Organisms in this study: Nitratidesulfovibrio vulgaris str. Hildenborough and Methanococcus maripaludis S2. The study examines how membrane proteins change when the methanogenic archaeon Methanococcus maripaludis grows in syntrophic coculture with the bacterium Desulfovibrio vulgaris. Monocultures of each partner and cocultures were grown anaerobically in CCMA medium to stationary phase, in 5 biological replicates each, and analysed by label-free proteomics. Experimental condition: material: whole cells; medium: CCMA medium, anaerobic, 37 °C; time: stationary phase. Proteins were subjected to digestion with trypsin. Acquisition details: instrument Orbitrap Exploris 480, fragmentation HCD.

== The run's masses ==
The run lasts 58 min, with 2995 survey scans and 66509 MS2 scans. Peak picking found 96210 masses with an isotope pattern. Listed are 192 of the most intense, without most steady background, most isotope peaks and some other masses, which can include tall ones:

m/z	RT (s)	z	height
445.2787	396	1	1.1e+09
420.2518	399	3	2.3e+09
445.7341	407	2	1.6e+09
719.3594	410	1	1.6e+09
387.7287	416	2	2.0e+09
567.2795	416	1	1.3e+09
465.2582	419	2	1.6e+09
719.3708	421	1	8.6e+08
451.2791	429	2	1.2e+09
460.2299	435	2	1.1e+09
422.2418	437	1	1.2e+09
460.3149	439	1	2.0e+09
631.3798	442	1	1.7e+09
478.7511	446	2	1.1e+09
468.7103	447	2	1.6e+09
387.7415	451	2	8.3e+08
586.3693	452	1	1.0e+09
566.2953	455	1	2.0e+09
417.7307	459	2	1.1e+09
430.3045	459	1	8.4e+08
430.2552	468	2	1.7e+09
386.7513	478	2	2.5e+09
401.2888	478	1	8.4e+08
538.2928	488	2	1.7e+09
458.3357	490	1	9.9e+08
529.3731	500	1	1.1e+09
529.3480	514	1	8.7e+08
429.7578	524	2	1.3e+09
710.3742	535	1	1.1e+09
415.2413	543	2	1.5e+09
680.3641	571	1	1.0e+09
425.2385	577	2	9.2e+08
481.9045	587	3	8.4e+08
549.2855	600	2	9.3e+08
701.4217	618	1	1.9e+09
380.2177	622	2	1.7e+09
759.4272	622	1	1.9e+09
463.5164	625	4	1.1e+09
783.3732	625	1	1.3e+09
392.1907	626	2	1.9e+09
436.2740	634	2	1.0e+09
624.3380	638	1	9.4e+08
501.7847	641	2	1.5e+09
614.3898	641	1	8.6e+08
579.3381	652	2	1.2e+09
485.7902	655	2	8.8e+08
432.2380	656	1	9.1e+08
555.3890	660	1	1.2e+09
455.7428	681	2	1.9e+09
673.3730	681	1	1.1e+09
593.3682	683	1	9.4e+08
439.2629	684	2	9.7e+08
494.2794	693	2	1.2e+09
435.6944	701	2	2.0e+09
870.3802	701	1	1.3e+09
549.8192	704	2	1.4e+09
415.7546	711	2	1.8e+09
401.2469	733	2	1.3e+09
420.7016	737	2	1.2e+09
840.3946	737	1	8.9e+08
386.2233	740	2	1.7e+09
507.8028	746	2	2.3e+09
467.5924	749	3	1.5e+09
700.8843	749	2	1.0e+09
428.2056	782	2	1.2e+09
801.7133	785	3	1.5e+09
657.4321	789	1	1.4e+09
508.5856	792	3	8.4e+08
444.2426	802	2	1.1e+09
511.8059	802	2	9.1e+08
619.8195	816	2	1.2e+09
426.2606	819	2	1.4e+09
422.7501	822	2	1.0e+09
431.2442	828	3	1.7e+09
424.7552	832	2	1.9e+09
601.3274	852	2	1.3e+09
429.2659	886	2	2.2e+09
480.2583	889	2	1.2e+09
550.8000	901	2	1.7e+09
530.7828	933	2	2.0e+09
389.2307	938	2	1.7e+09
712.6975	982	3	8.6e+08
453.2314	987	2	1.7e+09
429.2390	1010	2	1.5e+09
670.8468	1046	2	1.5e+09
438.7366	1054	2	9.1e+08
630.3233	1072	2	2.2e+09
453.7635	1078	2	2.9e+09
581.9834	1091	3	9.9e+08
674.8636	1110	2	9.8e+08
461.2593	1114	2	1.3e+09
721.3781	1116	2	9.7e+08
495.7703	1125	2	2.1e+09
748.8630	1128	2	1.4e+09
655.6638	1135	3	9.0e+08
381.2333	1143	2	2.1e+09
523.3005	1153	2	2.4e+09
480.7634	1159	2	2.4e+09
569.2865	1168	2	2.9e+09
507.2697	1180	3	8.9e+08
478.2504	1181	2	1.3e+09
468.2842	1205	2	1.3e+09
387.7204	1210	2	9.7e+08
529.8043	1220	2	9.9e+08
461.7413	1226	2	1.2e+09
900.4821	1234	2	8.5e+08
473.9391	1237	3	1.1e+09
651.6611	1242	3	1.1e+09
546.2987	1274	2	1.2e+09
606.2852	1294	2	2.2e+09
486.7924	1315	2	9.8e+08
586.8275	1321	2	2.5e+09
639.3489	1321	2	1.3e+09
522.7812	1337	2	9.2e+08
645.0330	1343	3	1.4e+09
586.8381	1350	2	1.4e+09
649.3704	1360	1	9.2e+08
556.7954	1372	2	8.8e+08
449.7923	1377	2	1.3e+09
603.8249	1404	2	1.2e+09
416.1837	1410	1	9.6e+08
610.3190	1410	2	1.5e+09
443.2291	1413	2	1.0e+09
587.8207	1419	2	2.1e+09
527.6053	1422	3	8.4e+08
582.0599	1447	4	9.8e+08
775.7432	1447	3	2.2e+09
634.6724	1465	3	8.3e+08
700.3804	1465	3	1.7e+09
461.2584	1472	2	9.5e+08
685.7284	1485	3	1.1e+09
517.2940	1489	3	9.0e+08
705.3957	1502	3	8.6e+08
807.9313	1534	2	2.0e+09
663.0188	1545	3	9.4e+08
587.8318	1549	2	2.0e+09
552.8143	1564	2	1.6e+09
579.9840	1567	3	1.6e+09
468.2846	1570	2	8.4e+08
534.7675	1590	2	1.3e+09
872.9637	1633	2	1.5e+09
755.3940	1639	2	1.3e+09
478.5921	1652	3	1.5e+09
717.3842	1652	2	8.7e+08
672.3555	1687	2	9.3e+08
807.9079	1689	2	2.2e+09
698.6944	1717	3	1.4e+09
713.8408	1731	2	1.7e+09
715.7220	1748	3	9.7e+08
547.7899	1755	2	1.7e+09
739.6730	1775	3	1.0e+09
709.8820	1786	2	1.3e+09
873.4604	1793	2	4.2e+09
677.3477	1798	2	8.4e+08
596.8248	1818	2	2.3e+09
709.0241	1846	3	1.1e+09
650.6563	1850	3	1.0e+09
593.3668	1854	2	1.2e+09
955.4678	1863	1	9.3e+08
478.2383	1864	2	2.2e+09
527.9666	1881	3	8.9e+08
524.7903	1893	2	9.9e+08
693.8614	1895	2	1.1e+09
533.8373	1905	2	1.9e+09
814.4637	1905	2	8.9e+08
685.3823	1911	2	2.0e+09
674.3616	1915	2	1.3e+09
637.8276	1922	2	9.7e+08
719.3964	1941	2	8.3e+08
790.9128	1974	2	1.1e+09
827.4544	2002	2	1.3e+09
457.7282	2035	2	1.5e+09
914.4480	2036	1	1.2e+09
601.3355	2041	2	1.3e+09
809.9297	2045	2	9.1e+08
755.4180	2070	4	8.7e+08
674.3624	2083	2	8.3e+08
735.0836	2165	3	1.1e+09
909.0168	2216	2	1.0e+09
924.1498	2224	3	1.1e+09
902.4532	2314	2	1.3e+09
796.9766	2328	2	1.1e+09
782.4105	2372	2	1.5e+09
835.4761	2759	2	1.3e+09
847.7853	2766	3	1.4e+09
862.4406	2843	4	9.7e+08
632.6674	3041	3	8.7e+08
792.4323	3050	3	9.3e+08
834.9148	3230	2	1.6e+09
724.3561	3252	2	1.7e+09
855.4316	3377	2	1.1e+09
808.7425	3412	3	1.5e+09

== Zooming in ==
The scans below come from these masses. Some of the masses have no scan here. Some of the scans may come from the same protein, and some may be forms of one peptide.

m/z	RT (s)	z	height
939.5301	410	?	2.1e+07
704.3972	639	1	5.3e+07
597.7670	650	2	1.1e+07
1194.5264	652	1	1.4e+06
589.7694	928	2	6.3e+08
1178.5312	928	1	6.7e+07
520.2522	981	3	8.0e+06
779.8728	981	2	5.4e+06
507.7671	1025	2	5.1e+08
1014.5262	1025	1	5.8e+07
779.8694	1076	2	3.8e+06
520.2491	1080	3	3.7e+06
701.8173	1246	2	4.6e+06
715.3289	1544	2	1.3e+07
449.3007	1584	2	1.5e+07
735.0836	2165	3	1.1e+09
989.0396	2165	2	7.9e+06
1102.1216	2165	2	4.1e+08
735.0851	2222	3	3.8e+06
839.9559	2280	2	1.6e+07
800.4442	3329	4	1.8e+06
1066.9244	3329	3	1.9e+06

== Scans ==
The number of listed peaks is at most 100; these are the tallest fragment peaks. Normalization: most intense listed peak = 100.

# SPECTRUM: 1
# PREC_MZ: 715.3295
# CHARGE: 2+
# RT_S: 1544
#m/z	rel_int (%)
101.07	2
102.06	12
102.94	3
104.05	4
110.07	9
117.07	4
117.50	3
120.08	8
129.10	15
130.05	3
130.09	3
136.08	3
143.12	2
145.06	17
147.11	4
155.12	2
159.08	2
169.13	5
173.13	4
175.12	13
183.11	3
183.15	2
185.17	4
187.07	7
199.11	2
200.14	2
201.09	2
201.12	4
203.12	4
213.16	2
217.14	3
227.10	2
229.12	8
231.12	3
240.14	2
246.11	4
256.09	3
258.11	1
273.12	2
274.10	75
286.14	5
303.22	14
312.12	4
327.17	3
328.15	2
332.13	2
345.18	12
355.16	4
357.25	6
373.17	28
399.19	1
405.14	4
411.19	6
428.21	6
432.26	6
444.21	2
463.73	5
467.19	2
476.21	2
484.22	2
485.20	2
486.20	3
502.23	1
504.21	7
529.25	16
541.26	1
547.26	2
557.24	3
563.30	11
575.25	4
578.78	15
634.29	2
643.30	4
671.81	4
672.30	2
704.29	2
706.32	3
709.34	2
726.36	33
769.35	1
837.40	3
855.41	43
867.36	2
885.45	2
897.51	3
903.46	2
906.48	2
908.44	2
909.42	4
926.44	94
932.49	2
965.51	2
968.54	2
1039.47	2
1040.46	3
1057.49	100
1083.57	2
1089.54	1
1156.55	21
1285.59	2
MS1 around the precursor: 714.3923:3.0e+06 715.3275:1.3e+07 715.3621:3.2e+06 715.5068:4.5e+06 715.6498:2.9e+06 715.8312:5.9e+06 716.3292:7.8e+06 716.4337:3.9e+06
Assignments:
- imm E, 102.06
- imm M, 104.05
- a2, 117.07
- imm Y, 136.08
- b2, 145.06
- int(GE-CO), 159.08
- y1, 175.12
- int(GE), 187.07
- int(AE), 201.09
- int(EV-CO), 201.12
- int(VM-CO), 203.12
- int(EV), 229.12
- int(VM), 231.12
- a3, 246.11
- b3-H2O, 256.09
- b3, 274.10
- int(GEV), 286.14
- y2, 303.22
- int(MAE), 332.13
- a4, 345.18
- b4-H2O, 355.16
- b4, 373.17
- y3, 432.26
- y7 2+, 463.73
- b5-H2O, 486.20
- b5, 504.21
- y8 2+, 529.25
- a6, 547.26
- b6-H2O, 557.24
- y4, 563.30
- b6, 575.25
- y9 2+, 578.78
- y10 2+, 643.30
- y11 2+, 671.81
- b7, 704.29
- precursor-H2O 2+, 706.32
- y5-NH3, 709.34
- y5, 726.36
- y6-H2O, 837.40
- y6, 855.41
- b8, 867.36
- y7-H2O, 908.44
- y7-NH3, 909.42
- y7, 926.44
- y8-H2O, 1039.47
- y8-NH3, 1040.46
- y8, 1057.49
- y9, 1156.55
- y10, 1285.59
Likeliest peptide: SGEVMAEYMEKR
How sure: near certain, 99%

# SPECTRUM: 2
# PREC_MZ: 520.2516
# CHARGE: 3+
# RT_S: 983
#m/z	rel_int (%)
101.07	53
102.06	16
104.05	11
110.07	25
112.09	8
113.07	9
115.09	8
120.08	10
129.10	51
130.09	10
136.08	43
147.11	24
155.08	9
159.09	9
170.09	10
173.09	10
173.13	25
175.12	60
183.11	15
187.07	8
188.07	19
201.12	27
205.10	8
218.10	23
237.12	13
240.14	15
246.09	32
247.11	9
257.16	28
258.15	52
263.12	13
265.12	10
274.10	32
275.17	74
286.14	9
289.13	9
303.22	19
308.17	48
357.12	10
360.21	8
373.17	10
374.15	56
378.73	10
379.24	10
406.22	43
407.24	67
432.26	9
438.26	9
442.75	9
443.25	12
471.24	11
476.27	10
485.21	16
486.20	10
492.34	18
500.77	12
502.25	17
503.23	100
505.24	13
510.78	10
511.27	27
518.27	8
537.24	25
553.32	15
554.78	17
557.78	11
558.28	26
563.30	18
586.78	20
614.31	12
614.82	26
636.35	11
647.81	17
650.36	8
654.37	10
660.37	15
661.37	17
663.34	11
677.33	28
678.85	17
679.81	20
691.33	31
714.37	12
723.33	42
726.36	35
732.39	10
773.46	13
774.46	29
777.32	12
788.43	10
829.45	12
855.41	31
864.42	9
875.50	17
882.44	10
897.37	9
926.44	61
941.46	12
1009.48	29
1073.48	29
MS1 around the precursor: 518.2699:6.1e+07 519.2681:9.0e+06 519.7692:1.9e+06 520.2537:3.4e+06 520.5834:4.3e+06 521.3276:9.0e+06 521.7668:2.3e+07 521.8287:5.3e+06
Relative to scan 1, this peptide measures about 129.09 Da heavier. Recurring here: scan 1's y1, y2, y3, y4, y5, y6 and y7.
Assignments:
- imm E, 102.06
- imm M, 104.05
- imm R-NH3, 112.09
- imm Y, 136.08
- a2, 173.13
- y1, 175.12
- b2-H2O, 183.11
- b2, 201.12
- b3-H2O, 240.14
- b3, 258.15
- int(SGE), 274.10
- int(GEV), 286.14
- y2, 303.22
- int(SGEV), 373.17
- y3, 432.26
- y8-CH4SO 2+, 505.24
- y8 2+, 537.24
- y9-CH4SO 2+, 554.78
- y4, 563.30
- y9 2+, 586.78
- y11-CH4SO 2+, 647.81
- y11 2+, 679.81
- y12-CH4SO 2+, 691.33
- y12 2+, 723.33
- y5, 726.36
- y6, 855.41
- y7, 926.44
- y8-CH4SO, 1009.48
- y8, 1073.48
Likeliest peptide: ISGEVM[Oxidation]AEYMEKR
How sure: near certain, 99%

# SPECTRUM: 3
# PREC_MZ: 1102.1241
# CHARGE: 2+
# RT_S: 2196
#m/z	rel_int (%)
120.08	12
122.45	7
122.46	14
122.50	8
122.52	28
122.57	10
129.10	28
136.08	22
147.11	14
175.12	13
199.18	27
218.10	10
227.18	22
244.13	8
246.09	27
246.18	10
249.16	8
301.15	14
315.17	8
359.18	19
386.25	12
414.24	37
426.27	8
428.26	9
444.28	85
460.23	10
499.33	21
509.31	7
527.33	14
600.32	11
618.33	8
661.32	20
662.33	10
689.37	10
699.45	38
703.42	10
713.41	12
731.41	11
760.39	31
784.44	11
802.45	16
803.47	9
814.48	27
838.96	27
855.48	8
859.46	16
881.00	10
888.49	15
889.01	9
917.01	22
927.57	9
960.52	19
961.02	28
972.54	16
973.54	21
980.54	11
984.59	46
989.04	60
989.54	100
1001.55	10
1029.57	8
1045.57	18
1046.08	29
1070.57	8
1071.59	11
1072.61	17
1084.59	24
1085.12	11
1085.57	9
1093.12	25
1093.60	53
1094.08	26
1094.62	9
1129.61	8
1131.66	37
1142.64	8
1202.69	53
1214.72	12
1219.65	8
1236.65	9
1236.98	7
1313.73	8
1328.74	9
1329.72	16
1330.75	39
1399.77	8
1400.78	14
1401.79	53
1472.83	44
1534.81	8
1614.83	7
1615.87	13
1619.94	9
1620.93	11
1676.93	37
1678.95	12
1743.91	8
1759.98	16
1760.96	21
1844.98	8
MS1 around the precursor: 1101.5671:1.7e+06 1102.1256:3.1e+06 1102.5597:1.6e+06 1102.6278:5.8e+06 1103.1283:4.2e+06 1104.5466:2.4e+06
Assignments:
- imm F, 120.08
- y1-H2O, 129.10
- y1, 147.11
- a2, 199.18
- b2, 227.18
- int(SGV), 244.13
- y2, 246.18
- int(GSGV), 301.15
- int(IGSG), 315.17
- y4-H2O, 426.27
- b5, 428.26
- y4, 444.28
- a6, 499.33
- b6-H2O, 509.31
- b6, 527.33
- y6, 699.45
- a8, 703.42
- b8-H2O, 713.41
- b8, 731.41
- b9-H2O, 784.44
- b9, 802.45
- y7, 814.48
- y16 2+, 838.96
- b10-H2O, 855.48
- y17 2+, 888.49
- y18 2+, 917.01
- y8, 927.57
- y19 2+, 960.52
- y19 2+ isotope, 961.02
- y9, 984.59
- y20 2+, 989.04
- y20 2+ isotope, 989.54
- b11, 1001.55
- y21 2+, 1045.57
- y21 2+ isotope, 1046.08
- precursor-H2O 2+, 1093.12
- precursor-NH3 2+, 1093.60
- y10, 1131.66
- y11, 1202.69
- b13, 1219.65
- y12-NH3, 1313.73
- y12, 1330.75
- y13, 1401.79
- y14, 1472.83
- y16, 1676.93
- b18, 1759.98
Likeliest peptide: IIGSGVGFAAQAFGIDRVPTVK
How sure: near certain, 99%

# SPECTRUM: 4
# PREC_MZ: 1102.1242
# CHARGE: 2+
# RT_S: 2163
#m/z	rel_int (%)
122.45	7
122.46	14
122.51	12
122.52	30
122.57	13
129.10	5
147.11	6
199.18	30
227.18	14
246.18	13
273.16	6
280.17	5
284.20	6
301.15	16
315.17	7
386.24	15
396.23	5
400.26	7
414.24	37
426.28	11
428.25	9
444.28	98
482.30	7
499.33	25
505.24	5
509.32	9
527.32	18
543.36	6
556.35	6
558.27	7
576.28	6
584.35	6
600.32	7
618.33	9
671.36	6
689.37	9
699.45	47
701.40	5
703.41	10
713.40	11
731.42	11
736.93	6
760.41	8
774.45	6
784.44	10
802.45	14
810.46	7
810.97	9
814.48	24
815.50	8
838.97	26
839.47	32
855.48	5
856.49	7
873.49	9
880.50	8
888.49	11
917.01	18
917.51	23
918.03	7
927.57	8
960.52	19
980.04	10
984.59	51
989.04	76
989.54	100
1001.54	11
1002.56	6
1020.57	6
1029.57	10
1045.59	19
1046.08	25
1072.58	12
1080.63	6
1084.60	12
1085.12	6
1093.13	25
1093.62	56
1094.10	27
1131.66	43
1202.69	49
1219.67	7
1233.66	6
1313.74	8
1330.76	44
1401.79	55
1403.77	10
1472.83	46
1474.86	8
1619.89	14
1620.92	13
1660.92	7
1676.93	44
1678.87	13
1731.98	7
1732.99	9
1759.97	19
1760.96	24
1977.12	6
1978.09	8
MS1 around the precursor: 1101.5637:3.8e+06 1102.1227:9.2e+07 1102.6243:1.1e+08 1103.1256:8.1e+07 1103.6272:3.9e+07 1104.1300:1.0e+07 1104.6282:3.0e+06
The same precursor as scan 3. The peaks in common include that scan's y14, y16, y16 2+, y17 2+, y18 2+, y19 2+, y20 2+ and y21 2+.
Assignments:
- y1-H2O, 129.10
- y1, 147.11
- a2, 199.18
- b2, 227.18
- y2, 246.18
- b3, 284.20
- int(GSGV), 301.15
- int(IGSG), 315.17
- a5, 400.26
- y4-H2O, 426.28
- b5, 428.25
- y4, 444.28
- a6, 499.33
- b6-H2O, 509.32
- b6, 527.32
- y5, 543.36
- a7, 556.35
- b7, 584.35
- y6, 699.45
- y13 2+, 701.40
- b8-H2O, 713.40
- b8, 731.42
- y14 2+, 736.93
- a9, 774.45
- b9-H2O, 784.44
- b9, 802.45
- y15 2+, 810.46
- y15 2+ isotope, 810.97
- y7, 814.48
- y16 2+, 838.97
- y16 2+ isotope, 839.47
- b10-H2O, 855.48
- b10, 873.49
- b18 2+, 880.50
- y17 2+, 888.49
- y18 2+, 917.01
- y18 2+ isotope, 917.51
- y8, 927.57
- y19 2+, 960.52
- y20-H2O 2+, 980.04
- y9, 984.59
- y20 2+, 989.04
- y20 2+ isotope, 989.54
- b11, 1001.54
- b21-NH3 2+, 1020.57
- y21 2+, 1045.59
- b12, 1072.58
- precursor-H2O 2+, 1093.13
- precursor-NH3 2+, 1093.62
- y10, 1131.66
- y11, 1202.69
- b13, 1219.67
- y12-NH3, 1313.74
- y12, 1330.76
- y13, 1401.79
- y14, 1472.83
- y15, 1619.89
- y16, 1676.93
- b18, 1759.97
Likeliest peptide: IIGSGVGFAAQAFGIDRVPTVK
How sure: near certain, 99%

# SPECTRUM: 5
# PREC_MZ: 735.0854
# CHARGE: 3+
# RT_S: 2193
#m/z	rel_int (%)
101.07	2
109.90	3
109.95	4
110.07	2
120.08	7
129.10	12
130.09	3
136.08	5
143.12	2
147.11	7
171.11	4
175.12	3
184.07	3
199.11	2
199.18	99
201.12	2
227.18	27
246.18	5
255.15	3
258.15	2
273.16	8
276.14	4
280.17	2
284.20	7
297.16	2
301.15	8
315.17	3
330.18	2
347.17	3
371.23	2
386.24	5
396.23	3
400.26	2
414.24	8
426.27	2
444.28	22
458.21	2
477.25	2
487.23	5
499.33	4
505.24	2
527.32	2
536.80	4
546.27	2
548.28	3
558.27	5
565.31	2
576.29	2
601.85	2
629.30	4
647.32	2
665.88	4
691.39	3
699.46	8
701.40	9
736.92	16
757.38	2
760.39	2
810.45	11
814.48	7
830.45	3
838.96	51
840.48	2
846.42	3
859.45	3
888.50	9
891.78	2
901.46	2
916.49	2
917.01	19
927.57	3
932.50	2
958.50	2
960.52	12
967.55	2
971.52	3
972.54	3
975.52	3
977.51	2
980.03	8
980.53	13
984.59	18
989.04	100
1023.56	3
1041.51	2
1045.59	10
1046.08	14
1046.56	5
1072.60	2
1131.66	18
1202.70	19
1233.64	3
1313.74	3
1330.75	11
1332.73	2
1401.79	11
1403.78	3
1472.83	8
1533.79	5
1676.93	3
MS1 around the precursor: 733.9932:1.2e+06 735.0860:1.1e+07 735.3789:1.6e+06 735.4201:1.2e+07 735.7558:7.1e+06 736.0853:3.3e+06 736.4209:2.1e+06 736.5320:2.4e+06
Same neutral mass as scan 4, at another charge. Shared peaks include that scan's y15 2+, y16, y16 2+, y17 2+, y18 2+, y19 2+, y20 2+ and y21 2+.
Assignments:
- imm Q, 101.07
- imm F, 120.08
- y1-H2O, 129.10
- y1-NH3, 130.09
- int(IG-CO), 143.12
- y1, 147.11
- int(IG), 171.11
- int(PT), 199.11
- a2, 199.18
- int(TV), 201.12
- b2, 227.18
- y2, 246.18
- int(IGS), 258.15
- int(GFA), 276.14
- b3, 284.20
- int(GSGV), 301.15
- int(IGSG), 315.17
- int(QAF), 347.17
- b4, 371.23
- y4-H2O, 426.27
- y4, 444.28
- a6, 499.33
- b6, 527.32
- y11 2+, 601.85
- y12 2+, 665.88
- y6, 699.46
- y13 2+, 701.40
- y14 2+, 736.92
- y15 2+, 810.45
- y7, 814.48
- y16-NH3 2+, 830.45
- y16 2+, 838.96
- y17 2+, 888.50
- y18 2+, 917.01
- y8, 927.57
- y19 2+, 960.52
- y20-H2O 2+, 980.03
- y20-NH3 2+, 980.53
- y9, 984.59
- y20 2+, 989.04
- y21 2+, 1045.59
- y10, 1131.66
- y11, 1202.70
- y12-NH3, 1313.74
- y12, 1330.75
- y13, 1401.79
- y14, 1472.83
- y16, 1676.93
Likeliest peptide: IIGSGVGFAAQAFGIDRVPTVK
How sure: near certain, 99%

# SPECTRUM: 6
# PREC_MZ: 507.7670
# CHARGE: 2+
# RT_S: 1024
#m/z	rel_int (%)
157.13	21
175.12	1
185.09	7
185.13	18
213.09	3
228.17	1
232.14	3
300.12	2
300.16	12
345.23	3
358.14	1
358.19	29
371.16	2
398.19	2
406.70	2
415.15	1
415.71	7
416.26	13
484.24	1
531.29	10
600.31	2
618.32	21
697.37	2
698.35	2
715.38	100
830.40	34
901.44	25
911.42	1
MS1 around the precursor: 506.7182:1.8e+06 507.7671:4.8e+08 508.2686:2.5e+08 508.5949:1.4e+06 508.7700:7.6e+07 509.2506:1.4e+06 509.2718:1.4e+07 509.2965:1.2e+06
Assignments:
- a2, 157.13
- y1, 175.12
- int(PS), 185.09
- b2, 185.13
- int(DP), 213.09
- y2, 232.14
- int(DPS), 300.12
- b3, 300.16
- y3, 345.23
- y7 2+, 358.19
- int(ADPS), 371.16
- y8-H2O 2+, 406.70
- int(DPSD), 415.15
- y8 2+, 415.71
- y4, 416.26
- b5, 484.24
- y5, 531.29
- y6, 618.32
- y7-H2O, 697.37
- y7-NH3, 698.35
- y7, 715.38
- y8, 830.40
- y9, 901.44
Likeliest peptide: IADPSDALGR
How sure: near certain, 99%

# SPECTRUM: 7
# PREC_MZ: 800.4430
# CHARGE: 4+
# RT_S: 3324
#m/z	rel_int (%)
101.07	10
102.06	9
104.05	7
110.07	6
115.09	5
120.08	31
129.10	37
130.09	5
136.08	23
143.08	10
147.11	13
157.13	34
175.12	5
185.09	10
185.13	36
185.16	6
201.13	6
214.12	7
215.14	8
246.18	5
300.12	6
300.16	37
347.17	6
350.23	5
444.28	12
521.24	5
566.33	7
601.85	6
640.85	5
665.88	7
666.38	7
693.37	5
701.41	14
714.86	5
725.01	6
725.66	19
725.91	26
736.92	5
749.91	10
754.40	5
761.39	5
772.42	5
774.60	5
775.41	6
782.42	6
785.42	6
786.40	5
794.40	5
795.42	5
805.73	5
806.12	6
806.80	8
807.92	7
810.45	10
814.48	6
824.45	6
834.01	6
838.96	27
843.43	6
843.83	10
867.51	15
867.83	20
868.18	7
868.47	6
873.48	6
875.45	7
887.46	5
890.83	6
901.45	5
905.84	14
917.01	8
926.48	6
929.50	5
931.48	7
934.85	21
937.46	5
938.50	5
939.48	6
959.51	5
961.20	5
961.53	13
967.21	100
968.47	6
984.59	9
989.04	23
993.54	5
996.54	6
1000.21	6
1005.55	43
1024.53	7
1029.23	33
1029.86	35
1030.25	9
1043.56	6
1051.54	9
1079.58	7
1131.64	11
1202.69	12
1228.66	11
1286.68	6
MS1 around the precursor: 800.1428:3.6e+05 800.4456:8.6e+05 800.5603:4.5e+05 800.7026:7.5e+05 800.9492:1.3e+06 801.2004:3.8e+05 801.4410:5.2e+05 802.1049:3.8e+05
Relative to scan 5, the neutral mass is about 995.51 Da heavier. The peaks in common include that scan's y11 2+, y12 2+, y13 2+, y14 2+, y15 2+, y16 2+, y18 2+ and y20 2+.
Assignments:
- imm Q, 101.07
- int(AA-CO), 115.09
- imm F, 120.08
- y1-H2O, 129.10
- y1-NH3, 130.09
- int(AA), 143.08
- y1, 147.11
- a2, 157.13
- int(PS), 185.09
- b2, 185.13
- int(TV), 201.13
- int(GVG), 214.12
- y2, 246.18
- int(DPS), 300.12
- b3, 300.16
- int(QAF), 347.17
- y6 2+, 350.23
- y4, 444.28
- y10 2+, 566.33
- y11 2+, 601.85
- y12 2+, 665.88
- y12 2+ isotope, 666.38
- y13 2+, 701.41
- y29 4+, 725.66
- y29 4+ isotope, 725.91
- y14 2+, 736.92
- y24 3+, 806.12
- y15 2+, 810.45
- y7, 814.48
- y16 2+, 838.96
- y25 3+, 843.83
- y26 3+, 867.51
- y27 3+, 905.84
- y18 2+, 917.01
- b20-NH3 2+, 926.48
- y28 3+, 934.85
- y29 3+, 967.21
- y9, 984.59
- y20 2+, 989.04
- y30 3+, 1005.55
- y31 3+, 1029.23
- y10, 1131.64
- y11, 1202.69
Likeliest peptide: IADPSDALGRIIGSGVGFAAQAFGIDRVPTVK
How sure: near certain, 99%

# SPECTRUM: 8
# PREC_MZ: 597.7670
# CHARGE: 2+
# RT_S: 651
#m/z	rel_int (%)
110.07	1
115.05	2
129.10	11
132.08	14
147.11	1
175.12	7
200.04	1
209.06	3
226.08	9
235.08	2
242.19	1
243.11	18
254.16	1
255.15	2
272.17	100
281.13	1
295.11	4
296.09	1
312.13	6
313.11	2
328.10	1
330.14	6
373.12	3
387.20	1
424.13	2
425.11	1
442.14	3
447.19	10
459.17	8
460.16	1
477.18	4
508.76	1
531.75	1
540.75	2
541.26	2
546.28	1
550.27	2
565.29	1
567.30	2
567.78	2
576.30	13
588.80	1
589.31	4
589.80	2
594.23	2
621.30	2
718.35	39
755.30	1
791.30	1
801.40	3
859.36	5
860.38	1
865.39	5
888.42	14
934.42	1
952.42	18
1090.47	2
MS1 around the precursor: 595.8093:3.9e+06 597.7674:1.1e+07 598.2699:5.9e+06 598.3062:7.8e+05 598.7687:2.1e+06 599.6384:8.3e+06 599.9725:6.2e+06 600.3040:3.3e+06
Assignments:
- y1, 175.12
- b2-NH3, 226.08
- int(SM[Oxidation]), 235.08
- b2, 243.11
- y2-H2O, 254.16
- y2-NH3, 255.15
- y2, 272.17
- b3-H2O, 312.13
- b3-NH3, 313.11
- b3, 330.14
- y3, 387.20
- int(PAYD), 447.19
- b4-H2O, 459.17
- b4, 477.18
- y4, 550.27
- y5, 621.30
- y6, 718.35
- b7-NH3, 791.30
- b8-CH4SO, 859.36
- y7, 865.39
- y8-CH4SO, 888.42
- y8, 952.42
Likeliest peptide: NQSM[Oxidation]PAYDPR
How sure: near certain, 99%

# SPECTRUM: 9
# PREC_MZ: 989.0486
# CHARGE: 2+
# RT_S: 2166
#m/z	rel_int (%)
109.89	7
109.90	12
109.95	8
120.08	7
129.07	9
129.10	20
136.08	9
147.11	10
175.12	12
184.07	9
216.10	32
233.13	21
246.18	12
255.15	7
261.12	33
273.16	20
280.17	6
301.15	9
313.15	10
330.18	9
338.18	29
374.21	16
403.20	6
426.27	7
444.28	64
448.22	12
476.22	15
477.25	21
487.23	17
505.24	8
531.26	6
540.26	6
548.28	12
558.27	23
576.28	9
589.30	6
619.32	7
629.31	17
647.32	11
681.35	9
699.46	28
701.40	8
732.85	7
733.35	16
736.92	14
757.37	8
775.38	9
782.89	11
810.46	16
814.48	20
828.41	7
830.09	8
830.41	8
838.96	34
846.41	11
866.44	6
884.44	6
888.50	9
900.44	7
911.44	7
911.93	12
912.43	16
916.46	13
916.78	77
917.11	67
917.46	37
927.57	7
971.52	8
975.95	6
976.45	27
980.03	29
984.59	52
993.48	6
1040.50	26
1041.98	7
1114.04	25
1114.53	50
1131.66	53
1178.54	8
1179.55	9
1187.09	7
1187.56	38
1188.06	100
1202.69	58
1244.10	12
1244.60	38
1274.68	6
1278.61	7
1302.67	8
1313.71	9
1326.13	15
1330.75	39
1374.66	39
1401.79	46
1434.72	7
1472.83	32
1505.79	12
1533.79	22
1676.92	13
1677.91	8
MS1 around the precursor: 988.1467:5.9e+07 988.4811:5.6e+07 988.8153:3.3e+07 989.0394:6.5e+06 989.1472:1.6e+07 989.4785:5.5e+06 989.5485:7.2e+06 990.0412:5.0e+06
Compared with scan 3, this peptide measures about 226.15 Da lighter. The two peak together, so the shorter may have broken off the longer in the ion source. Shared peaks include that scan's y10, y11, y12, y13, y14, y16, y16 2+ and y17 2+. Shifted by that mass: scan 3's b11 to 775.38 (b9 here), b13 to 993.48 (b11 here).
Assignments:
- imm F, 120.08
- y1-H2O, 129.10
- y1, 147.11
- b3-H2O, 184.07
- y2, 246.18
- a4, 273.16
- b4, 301.15
- y4-H2O, 426.27
- y4, 444.28
- a6, 477.25
- b6-H2O, 487.23
- b6, 505.24
- a7, 548.28
- b7-H2O, 558.27
- b7, 576.28
- a8, 619.32
- b8-H2O, 629.31
- b8, 647.32
- y6, 699.46
- y13 2+, 701.40
- y14 2+, 736.92
- b9-H2O, 757.37
- b9, 775.38
- y15 2+, 810.46
- y7, 814.48
- b10-H2O, 828.41
- y16 2+, 838.96
- b10, 846.41
- b18 2+, 866.44
- y17 2+, 888.50
- y8, 927.57
- b11-NH3, 976.45
- precursor-H2O 2+, 980.03
- y9, 984.59
- b11, 993.48
- y10, 1131.66
- y11, 1202.69
- b14, 1278.61
- y12, 1330.75
- y13, 1401.79
- b15, 1434.72
- y14, 1472.83
- a16, 1505.79
- b16, 1533.79
- y16, 1676.92
Likeliest peptide: GSGVGFAAQAFGIDRVPTVK
How sure: very likely, 90%

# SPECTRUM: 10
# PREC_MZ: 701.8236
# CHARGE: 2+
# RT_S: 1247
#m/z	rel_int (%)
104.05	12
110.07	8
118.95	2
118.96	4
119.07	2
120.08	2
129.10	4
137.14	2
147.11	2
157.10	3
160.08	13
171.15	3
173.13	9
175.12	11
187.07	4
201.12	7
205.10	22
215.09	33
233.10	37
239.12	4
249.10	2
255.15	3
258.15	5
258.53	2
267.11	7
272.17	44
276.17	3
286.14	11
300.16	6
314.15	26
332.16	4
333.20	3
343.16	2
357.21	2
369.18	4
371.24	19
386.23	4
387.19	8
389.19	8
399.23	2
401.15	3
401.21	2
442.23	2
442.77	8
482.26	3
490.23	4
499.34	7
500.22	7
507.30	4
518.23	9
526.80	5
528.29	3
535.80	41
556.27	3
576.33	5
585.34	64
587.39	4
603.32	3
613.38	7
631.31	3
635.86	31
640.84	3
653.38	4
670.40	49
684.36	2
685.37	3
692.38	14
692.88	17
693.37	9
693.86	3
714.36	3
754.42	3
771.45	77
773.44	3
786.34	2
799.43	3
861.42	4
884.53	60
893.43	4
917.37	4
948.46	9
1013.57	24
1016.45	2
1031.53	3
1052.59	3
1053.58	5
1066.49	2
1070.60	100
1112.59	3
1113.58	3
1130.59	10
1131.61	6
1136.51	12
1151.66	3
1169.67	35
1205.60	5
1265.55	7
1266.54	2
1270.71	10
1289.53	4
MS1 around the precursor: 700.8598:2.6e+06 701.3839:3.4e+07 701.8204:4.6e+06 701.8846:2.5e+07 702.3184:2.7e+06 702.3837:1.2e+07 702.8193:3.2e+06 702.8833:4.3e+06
Against scan 2, the neutral mass is about 156.10 Da lighter. Recurring here: that scan's b2 and b3. Moved by the same mass: scan 2's y2 to 147.11 (y1 here), y8 to 917.37 (y7 here).
Assignments:
- imm M, 104.05
- y1-H2O, 129.10
- y1, 147.11
- a2, 173.13
- b2, 201.12
- b3, 258.15
- b4-H2O, 369.18
- b4, 387.19
- y8-NH3 2+, 500.22
- y6, 786.34
- y7, 917.37
- y8, 1016.45
- y11, 1289.53
Likeliest peptide: ISGEVMAEYM[Oxidation]EK
How sure: likely, 65%
Alternative assignments: ISGEVM[Oxidation]AEYMEK [long shot, 25%]
These differ only in where the modification sits.
Apparently also in the isolation window: MTVGELTGNKVPR (2+, m/z 701.38): y1 175.12, b2 233.10, y2 272.17, b3 332.16, y3 371.24, b4 389.19, y4 499.34, b5 518.23, y5 613.38, b6 631.31, y6 670.40, y7 771.45, y8 884.53, y10 1070.60, b11 1130.59, y11 1169.67, y12 1270.71

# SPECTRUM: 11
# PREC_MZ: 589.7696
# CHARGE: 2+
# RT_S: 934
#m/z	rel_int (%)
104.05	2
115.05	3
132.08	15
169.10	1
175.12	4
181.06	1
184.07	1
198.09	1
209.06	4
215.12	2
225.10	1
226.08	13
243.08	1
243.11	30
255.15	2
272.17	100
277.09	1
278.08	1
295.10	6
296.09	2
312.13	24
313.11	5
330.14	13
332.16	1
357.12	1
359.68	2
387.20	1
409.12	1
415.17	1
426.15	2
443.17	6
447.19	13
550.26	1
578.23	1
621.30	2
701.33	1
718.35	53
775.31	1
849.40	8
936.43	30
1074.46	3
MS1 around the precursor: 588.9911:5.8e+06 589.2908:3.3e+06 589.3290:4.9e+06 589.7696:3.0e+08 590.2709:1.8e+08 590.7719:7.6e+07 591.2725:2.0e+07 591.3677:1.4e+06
Compared with scan 8, this peptide measures about 15.99 Da lighter. Shared peaks include scan 8's b2, b3, y1, y2, y3, y4, y5 and y6. Shifted by that mass: scan 8's y7 to 849.40, y8 to 936.43.
Assignments:
- imm M, 104.05
- int(PA), 169.10
- y1, 175.12
- a2, 215.12
- b2-H2O, 225.10
- b2-NH3, 226.08
- b2, 243.11
- y2-NH3, 255.15
- y2, 272.17
- b3-H2O, 312.13
- b3-NH3, 313.11
- b3, 330.14
- int(PAY), 332.16
- y6 2+, 359.68
- y3, 387.20
- b4-H2O, 443.17
- int(PAYD), 447.19
- y4, 550.26
- y5, 621.30
- y6-NH3, 701.33
- y6, 718.35
- b7-NH3, 775.31
- y7, 849.40
- y8, 936.43
Likeliest peptide: NQSMPAYDPR
How sure: near certain, 99%

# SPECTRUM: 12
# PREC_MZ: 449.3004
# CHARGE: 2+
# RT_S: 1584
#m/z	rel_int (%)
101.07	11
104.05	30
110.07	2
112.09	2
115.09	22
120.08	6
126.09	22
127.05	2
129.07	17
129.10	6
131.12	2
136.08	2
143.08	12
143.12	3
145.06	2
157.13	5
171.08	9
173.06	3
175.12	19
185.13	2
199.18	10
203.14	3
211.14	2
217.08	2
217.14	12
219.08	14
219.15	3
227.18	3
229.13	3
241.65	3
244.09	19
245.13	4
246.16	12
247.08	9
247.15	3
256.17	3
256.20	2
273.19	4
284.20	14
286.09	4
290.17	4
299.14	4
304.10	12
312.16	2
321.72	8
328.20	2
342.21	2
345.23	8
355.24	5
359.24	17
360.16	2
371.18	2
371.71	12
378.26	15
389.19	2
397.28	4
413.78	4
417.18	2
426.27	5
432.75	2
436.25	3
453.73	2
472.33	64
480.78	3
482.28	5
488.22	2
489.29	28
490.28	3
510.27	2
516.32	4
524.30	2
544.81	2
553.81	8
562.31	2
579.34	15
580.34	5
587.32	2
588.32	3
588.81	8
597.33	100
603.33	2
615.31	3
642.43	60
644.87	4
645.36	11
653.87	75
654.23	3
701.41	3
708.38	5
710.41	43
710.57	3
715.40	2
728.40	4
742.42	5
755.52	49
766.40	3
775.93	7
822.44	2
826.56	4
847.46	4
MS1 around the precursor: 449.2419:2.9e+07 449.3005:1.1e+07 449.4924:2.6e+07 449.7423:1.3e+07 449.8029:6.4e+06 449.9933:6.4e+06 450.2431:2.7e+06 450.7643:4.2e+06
Assignments:
- imm R-NH3, 112.09
- a2, 115.09
- imm K(ac)-NH3, 126.09
- b2, 143.08
- imm K(ac), 143.12
- y1, 175.12
- y2-NH3, 229.13
- y2, 246.16
- b3, 256.17
- y5 2+, 321.72
- y3-NH3, 342.21
- int(ALK[Acetyl]), 355.24
- y3, 359.24
- y6 2+, 378.26
- int(LK[Acetyl]L), 397.28
- y7 2+, 413.78
- b4, 426.27
- y4, 472.33
- y5, 642.43
- y6, 755.52
- y7, 826.56
Likeliest peptide: AALK[Acetyl]LLAR
How sure: near certain, 99%
Apparently also in the isolation window: AGDMLISEIREPHGLR (4+, m/z 449.24): b2 129.07, b3 244.09, y3 345.23, y4 482.28, b5 488.22, y5 579.34, y6 708.38

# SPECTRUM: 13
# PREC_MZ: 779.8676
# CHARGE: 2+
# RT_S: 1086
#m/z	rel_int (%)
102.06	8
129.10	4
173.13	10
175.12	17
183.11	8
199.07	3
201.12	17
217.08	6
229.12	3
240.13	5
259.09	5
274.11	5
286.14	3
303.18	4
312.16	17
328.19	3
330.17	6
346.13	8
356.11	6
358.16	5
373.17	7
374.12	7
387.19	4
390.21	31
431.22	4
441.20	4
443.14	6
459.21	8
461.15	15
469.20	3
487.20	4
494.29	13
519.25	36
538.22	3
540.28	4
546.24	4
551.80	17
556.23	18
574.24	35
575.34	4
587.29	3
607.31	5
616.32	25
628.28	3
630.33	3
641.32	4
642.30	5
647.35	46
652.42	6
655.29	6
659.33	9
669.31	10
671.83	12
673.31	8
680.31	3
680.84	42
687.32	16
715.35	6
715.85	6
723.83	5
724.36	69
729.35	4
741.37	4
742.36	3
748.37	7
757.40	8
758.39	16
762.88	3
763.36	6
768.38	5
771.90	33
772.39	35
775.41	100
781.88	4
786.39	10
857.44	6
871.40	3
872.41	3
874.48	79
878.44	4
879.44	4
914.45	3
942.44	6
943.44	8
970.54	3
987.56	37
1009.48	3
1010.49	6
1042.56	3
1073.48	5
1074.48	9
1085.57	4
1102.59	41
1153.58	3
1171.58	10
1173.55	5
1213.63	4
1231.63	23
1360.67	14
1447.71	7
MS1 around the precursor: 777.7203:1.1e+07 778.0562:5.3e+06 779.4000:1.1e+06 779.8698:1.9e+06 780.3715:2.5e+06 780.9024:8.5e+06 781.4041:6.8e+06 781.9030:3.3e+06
The same neutral mass as scan 2, in a different charge state, but 2 min later. A modification may sit on another residue here, which would move the fragments between the two sites. Recurring here: that scan's b2, y1 and y8.
Assignments:
- imm E, 102.06
- a2, 173.13
- y1, 175.12
- b2-H2O, 183.11
- b2, 201.12
- b3-H2O, 240.13
- b4, 387.19
- y5, 742.36
- y6, 871.40
- y6 isotope, 872.41
- y7-CH4SO, 878.44
- y7-CH4SO isotope, 879.44
- y7, 942.44
- y8-CH4SO, 1009.48
- y8, 1073.48
Likeliest peptide: ISGEVMAEYM[Oxidation]EKR
How sure: very likely, 90%

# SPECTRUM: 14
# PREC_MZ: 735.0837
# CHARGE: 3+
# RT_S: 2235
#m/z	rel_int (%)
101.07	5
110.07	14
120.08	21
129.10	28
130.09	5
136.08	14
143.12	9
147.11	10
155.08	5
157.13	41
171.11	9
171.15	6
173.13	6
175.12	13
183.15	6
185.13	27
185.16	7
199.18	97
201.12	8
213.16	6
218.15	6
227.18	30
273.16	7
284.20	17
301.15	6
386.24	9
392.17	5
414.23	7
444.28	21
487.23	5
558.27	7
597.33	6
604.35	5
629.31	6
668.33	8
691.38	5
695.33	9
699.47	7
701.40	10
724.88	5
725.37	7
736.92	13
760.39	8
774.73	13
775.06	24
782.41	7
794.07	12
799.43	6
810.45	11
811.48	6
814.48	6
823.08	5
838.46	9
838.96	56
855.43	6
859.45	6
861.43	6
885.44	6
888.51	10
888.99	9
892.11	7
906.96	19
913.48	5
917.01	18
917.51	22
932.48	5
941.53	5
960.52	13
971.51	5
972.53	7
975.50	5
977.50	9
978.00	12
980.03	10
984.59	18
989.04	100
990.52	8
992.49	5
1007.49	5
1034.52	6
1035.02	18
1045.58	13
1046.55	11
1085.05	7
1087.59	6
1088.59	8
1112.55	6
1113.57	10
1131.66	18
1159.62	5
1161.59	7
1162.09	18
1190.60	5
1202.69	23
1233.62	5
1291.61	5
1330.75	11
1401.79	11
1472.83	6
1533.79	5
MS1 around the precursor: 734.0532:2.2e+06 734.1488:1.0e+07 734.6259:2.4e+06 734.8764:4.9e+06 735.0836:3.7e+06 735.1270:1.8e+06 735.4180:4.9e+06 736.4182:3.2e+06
Same neutral mass as scan 3, in a different charge state. Recurring here: scan 3's y13, y14, y16 2+, y17 2+, y18 2+, y19 2+, y20 2+ and y21 2+.
Assignments:
- imm Q, 101.07
- imm F, 120.08
- y1-H2O, 129.10
- y1-NH3, 130.09
- int(IG-CO), 143.12
- y1, 147.11
- int(IG), 171.11
- int(TV-CO), 173.13
- a2, 199.18
- int(TV), 201.12
- b2, 227.18
- b3, 284.20
- int(GSGV), 301.15
- y4, 444.28
- y13 2+, 701.40
- y14 2+, 736.92
- y15 2+, 810.45
- y7, 814.48
- y16 2+, 838.96
- y17 2+, 888.51
- y18 2+, 917.01
- y18 2+ isotope, 917.51
- y19 2+, 960.52
- y20-H2O 2+, 980.03
- y9, 984.59
- y20 2+, 989.04
- y21 2+, 1045.58
- y10, 1131.66
- y11, 1202.69
- y12, 1330.75
- y13, 1401.79
- y14, 1472.83
Likeliest peptide: IIGSGVGFAAQAFGIDRVPTVK
How sure: near certain, 99%

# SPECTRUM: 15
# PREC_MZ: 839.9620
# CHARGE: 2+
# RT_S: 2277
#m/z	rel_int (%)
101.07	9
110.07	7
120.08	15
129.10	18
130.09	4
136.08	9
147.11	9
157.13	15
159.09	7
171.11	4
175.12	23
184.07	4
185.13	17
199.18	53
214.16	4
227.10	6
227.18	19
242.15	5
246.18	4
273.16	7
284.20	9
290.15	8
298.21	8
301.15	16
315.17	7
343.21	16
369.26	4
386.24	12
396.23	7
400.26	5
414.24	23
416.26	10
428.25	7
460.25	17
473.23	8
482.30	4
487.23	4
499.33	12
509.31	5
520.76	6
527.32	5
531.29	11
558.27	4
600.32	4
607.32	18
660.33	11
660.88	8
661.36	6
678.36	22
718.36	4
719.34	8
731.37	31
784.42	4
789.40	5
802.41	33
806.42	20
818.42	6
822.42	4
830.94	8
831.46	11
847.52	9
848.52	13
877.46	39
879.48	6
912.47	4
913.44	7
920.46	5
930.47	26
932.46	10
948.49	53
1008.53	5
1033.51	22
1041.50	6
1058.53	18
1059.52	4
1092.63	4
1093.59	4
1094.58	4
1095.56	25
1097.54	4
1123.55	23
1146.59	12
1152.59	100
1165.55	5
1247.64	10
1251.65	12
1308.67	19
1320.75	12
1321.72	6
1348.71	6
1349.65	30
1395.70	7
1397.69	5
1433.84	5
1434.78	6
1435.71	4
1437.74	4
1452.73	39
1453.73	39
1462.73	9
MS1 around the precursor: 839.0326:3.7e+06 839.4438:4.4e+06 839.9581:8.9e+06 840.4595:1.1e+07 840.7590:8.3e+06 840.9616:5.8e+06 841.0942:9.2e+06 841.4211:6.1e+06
Against scan 14, this peptide measures about 524.32 Da lighter. Recurring here: that scan's b2 and b3. Shifted by that mass: that scan's y11 to 678.36 (y6 here), y12 to 806.42 (y7 here), y13 to 877.46 (y8 here), y14 to 948.49 (y9 here).
Assignments:
- imm Q, 101.07
- imm F, 120.08
- int(IG), 171.11
- y1, 175.12
- a2, 199.18
- b2, 227.18
- b3, 284.20
- y2, 290.15
- int(GSGV), 301.15
- int(IGSG), 315.17
- a5, 400.26
- b5, 428.25
- y4, 460.25
- a6, 499.33
- b6-H2O, 509.31
- b6, 527.32
- y5, 607.32
- y6, 678.36
- y15-NH3 2+, 718.36
- y7-NH3, 789.40
- y7, 806.42
- precursor-H2O 2+, 830.94
- y8, 877.46
- y9, 948.49
- y10, 1095.56
- y11, 1152.59
- y12, 1251.65
- y13, 1308.67
- y14, 1395.70
- y15-NH3, 1435.71
- y15, 1452.73
- y15 isotope, 1453.73
Likeliest peptide: IIGSGVGFAAQAFGIDR
How sure: very likely, 90%
Apparently also in the isolation window: ALLALMEHEDPEIQQAAEDAVAR (3+, m/z 840.75): b2 185.13, b3 298.21, y4 416.26, y5 531.29, y6 660.33, y7 731.37, y8 802.41, b8 879.48, y9 930.47, y10 1058.53, b10 1123.55, b12 1349.65, b13 1462.73

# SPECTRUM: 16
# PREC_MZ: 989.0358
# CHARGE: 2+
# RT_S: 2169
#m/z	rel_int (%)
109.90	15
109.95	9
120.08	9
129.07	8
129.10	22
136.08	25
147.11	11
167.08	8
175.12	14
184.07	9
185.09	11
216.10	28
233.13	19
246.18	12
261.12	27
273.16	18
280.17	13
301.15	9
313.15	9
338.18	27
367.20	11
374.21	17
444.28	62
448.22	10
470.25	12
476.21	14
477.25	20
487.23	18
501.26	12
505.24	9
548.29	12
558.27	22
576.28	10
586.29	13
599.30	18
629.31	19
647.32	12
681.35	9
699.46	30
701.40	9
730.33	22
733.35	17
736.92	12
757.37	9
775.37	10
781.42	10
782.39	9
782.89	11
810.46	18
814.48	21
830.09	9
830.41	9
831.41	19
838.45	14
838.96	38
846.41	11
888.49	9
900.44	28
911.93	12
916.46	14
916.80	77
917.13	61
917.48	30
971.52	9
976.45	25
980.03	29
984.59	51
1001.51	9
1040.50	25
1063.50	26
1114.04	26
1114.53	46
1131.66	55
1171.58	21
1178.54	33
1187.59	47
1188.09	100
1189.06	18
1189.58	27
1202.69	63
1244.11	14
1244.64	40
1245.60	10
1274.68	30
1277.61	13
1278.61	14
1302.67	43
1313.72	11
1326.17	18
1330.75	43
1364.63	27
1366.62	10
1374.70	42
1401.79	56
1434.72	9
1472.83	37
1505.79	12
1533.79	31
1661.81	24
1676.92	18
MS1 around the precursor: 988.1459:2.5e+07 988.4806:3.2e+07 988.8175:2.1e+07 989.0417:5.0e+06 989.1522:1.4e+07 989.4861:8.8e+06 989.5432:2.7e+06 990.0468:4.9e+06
Same precursor as scan 9 and at about the same time. Shared peaks include that scan's y13, y13 2+, y14, y14 2+, y15 2+, y16, y16 2+ and y17 2+.
Assignments:
- imm F, 120.08
- y1-H2O, 129.10
- y1, 147.11
- b3-H2O, 184.07
- y2, 246.18
- a4, 273.16
- b4, 301.15
- y4, 444.28
- a6, 477.25
- b6-H2O, 487.23
- b6, 505.24
- a7, 548.29
- b7-H2O, 558.27
- b7, 576.28
- b8-H2O, 629.31
- b8, 647.32
- y6, 699.46
- y13 2+, 701.40
- y14 2+, 736.92
- b9-H2O, 757.37
- b9, 775.37
- y15 2+, 810.46
- y7, 814.48
- y16 2+, 838.96
- b10, 846.41
- y17 2+, 888.49
- b11-NH3, 976.45
- precursor-H2O 2+, 980.03
- y9, 984.59
- y10, 1131.66
- y11, 1202.69
- y12-NH3, 1313.72
- y12, 1330.75
- y13, 1401.79
- b15, 1434.72
- y14, 1472.83
- a16, 1505.79
- b16, 1533.79
- y16, 1676.92
Likeliest peptide: GSGVGFAAQAFGIDRVPTVK
How sure: near certain, 99%

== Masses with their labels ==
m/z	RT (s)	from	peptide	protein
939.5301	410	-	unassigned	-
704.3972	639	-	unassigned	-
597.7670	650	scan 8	NQSM[Oxidation]PAYDPR	aor
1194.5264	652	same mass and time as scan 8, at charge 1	NQSM[Oxidation]PAYDPR	aor
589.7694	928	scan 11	NQSMPAYDPR	aor
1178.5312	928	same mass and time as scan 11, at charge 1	NQSMPAYDPR	aor
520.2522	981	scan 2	ISGEVM[Oxidation]AEYMEKR	aor
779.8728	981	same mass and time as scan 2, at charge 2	ISGEVM[Oxidation]AEYMEKR	aor
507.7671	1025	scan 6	IADPSDALGR	aor
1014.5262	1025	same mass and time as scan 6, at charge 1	IADPSDALGR	aor
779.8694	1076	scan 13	ISGEVMAEYM[Oxidation]EKR	aor
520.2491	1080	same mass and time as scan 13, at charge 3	ISGEVMAEYM[Oxidation]EKR	aor
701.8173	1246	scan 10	ISGEVMAEYM[Oxidation]EK (site uncertain)	aor
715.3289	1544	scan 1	SGEVMAEYMEKR	aor
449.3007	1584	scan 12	AALK[Acetyl]LLAR	aor
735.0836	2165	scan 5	IIGSGVGFAAQAFGIDRVPTVK	aor
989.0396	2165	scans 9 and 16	GSGVGFAAQAFGIDRVPTVK	aor
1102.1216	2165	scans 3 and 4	IIGSGVGFAAQAFGIDRVPTVK	aor
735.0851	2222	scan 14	IIGSGVGFAAQAFGIDRVPTVK	aor
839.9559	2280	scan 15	IIGSGVGFAAQAFGIDR	aor
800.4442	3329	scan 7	IADPSDALGRIIGSGVGFAAQAFGIDRVPTVK	aor
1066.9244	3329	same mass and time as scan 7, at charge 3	IADPSDALGRIIGSGVGFAAQAFGIDRVPTVK	aor

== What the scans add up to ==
- Scans 1, 2, 3, 4, 5, 6, 7, 8, 9, 10, 11, 12, 13, 14, 15 and 16: 10 peptides of Aldehyde:ferredoxin oxidoreductase, tungsten-containing (aor, Q72CV4, Nitratidesulfovibrio vulgaris). These scans cover residues 274-286 and 375-424 of its 576 residues.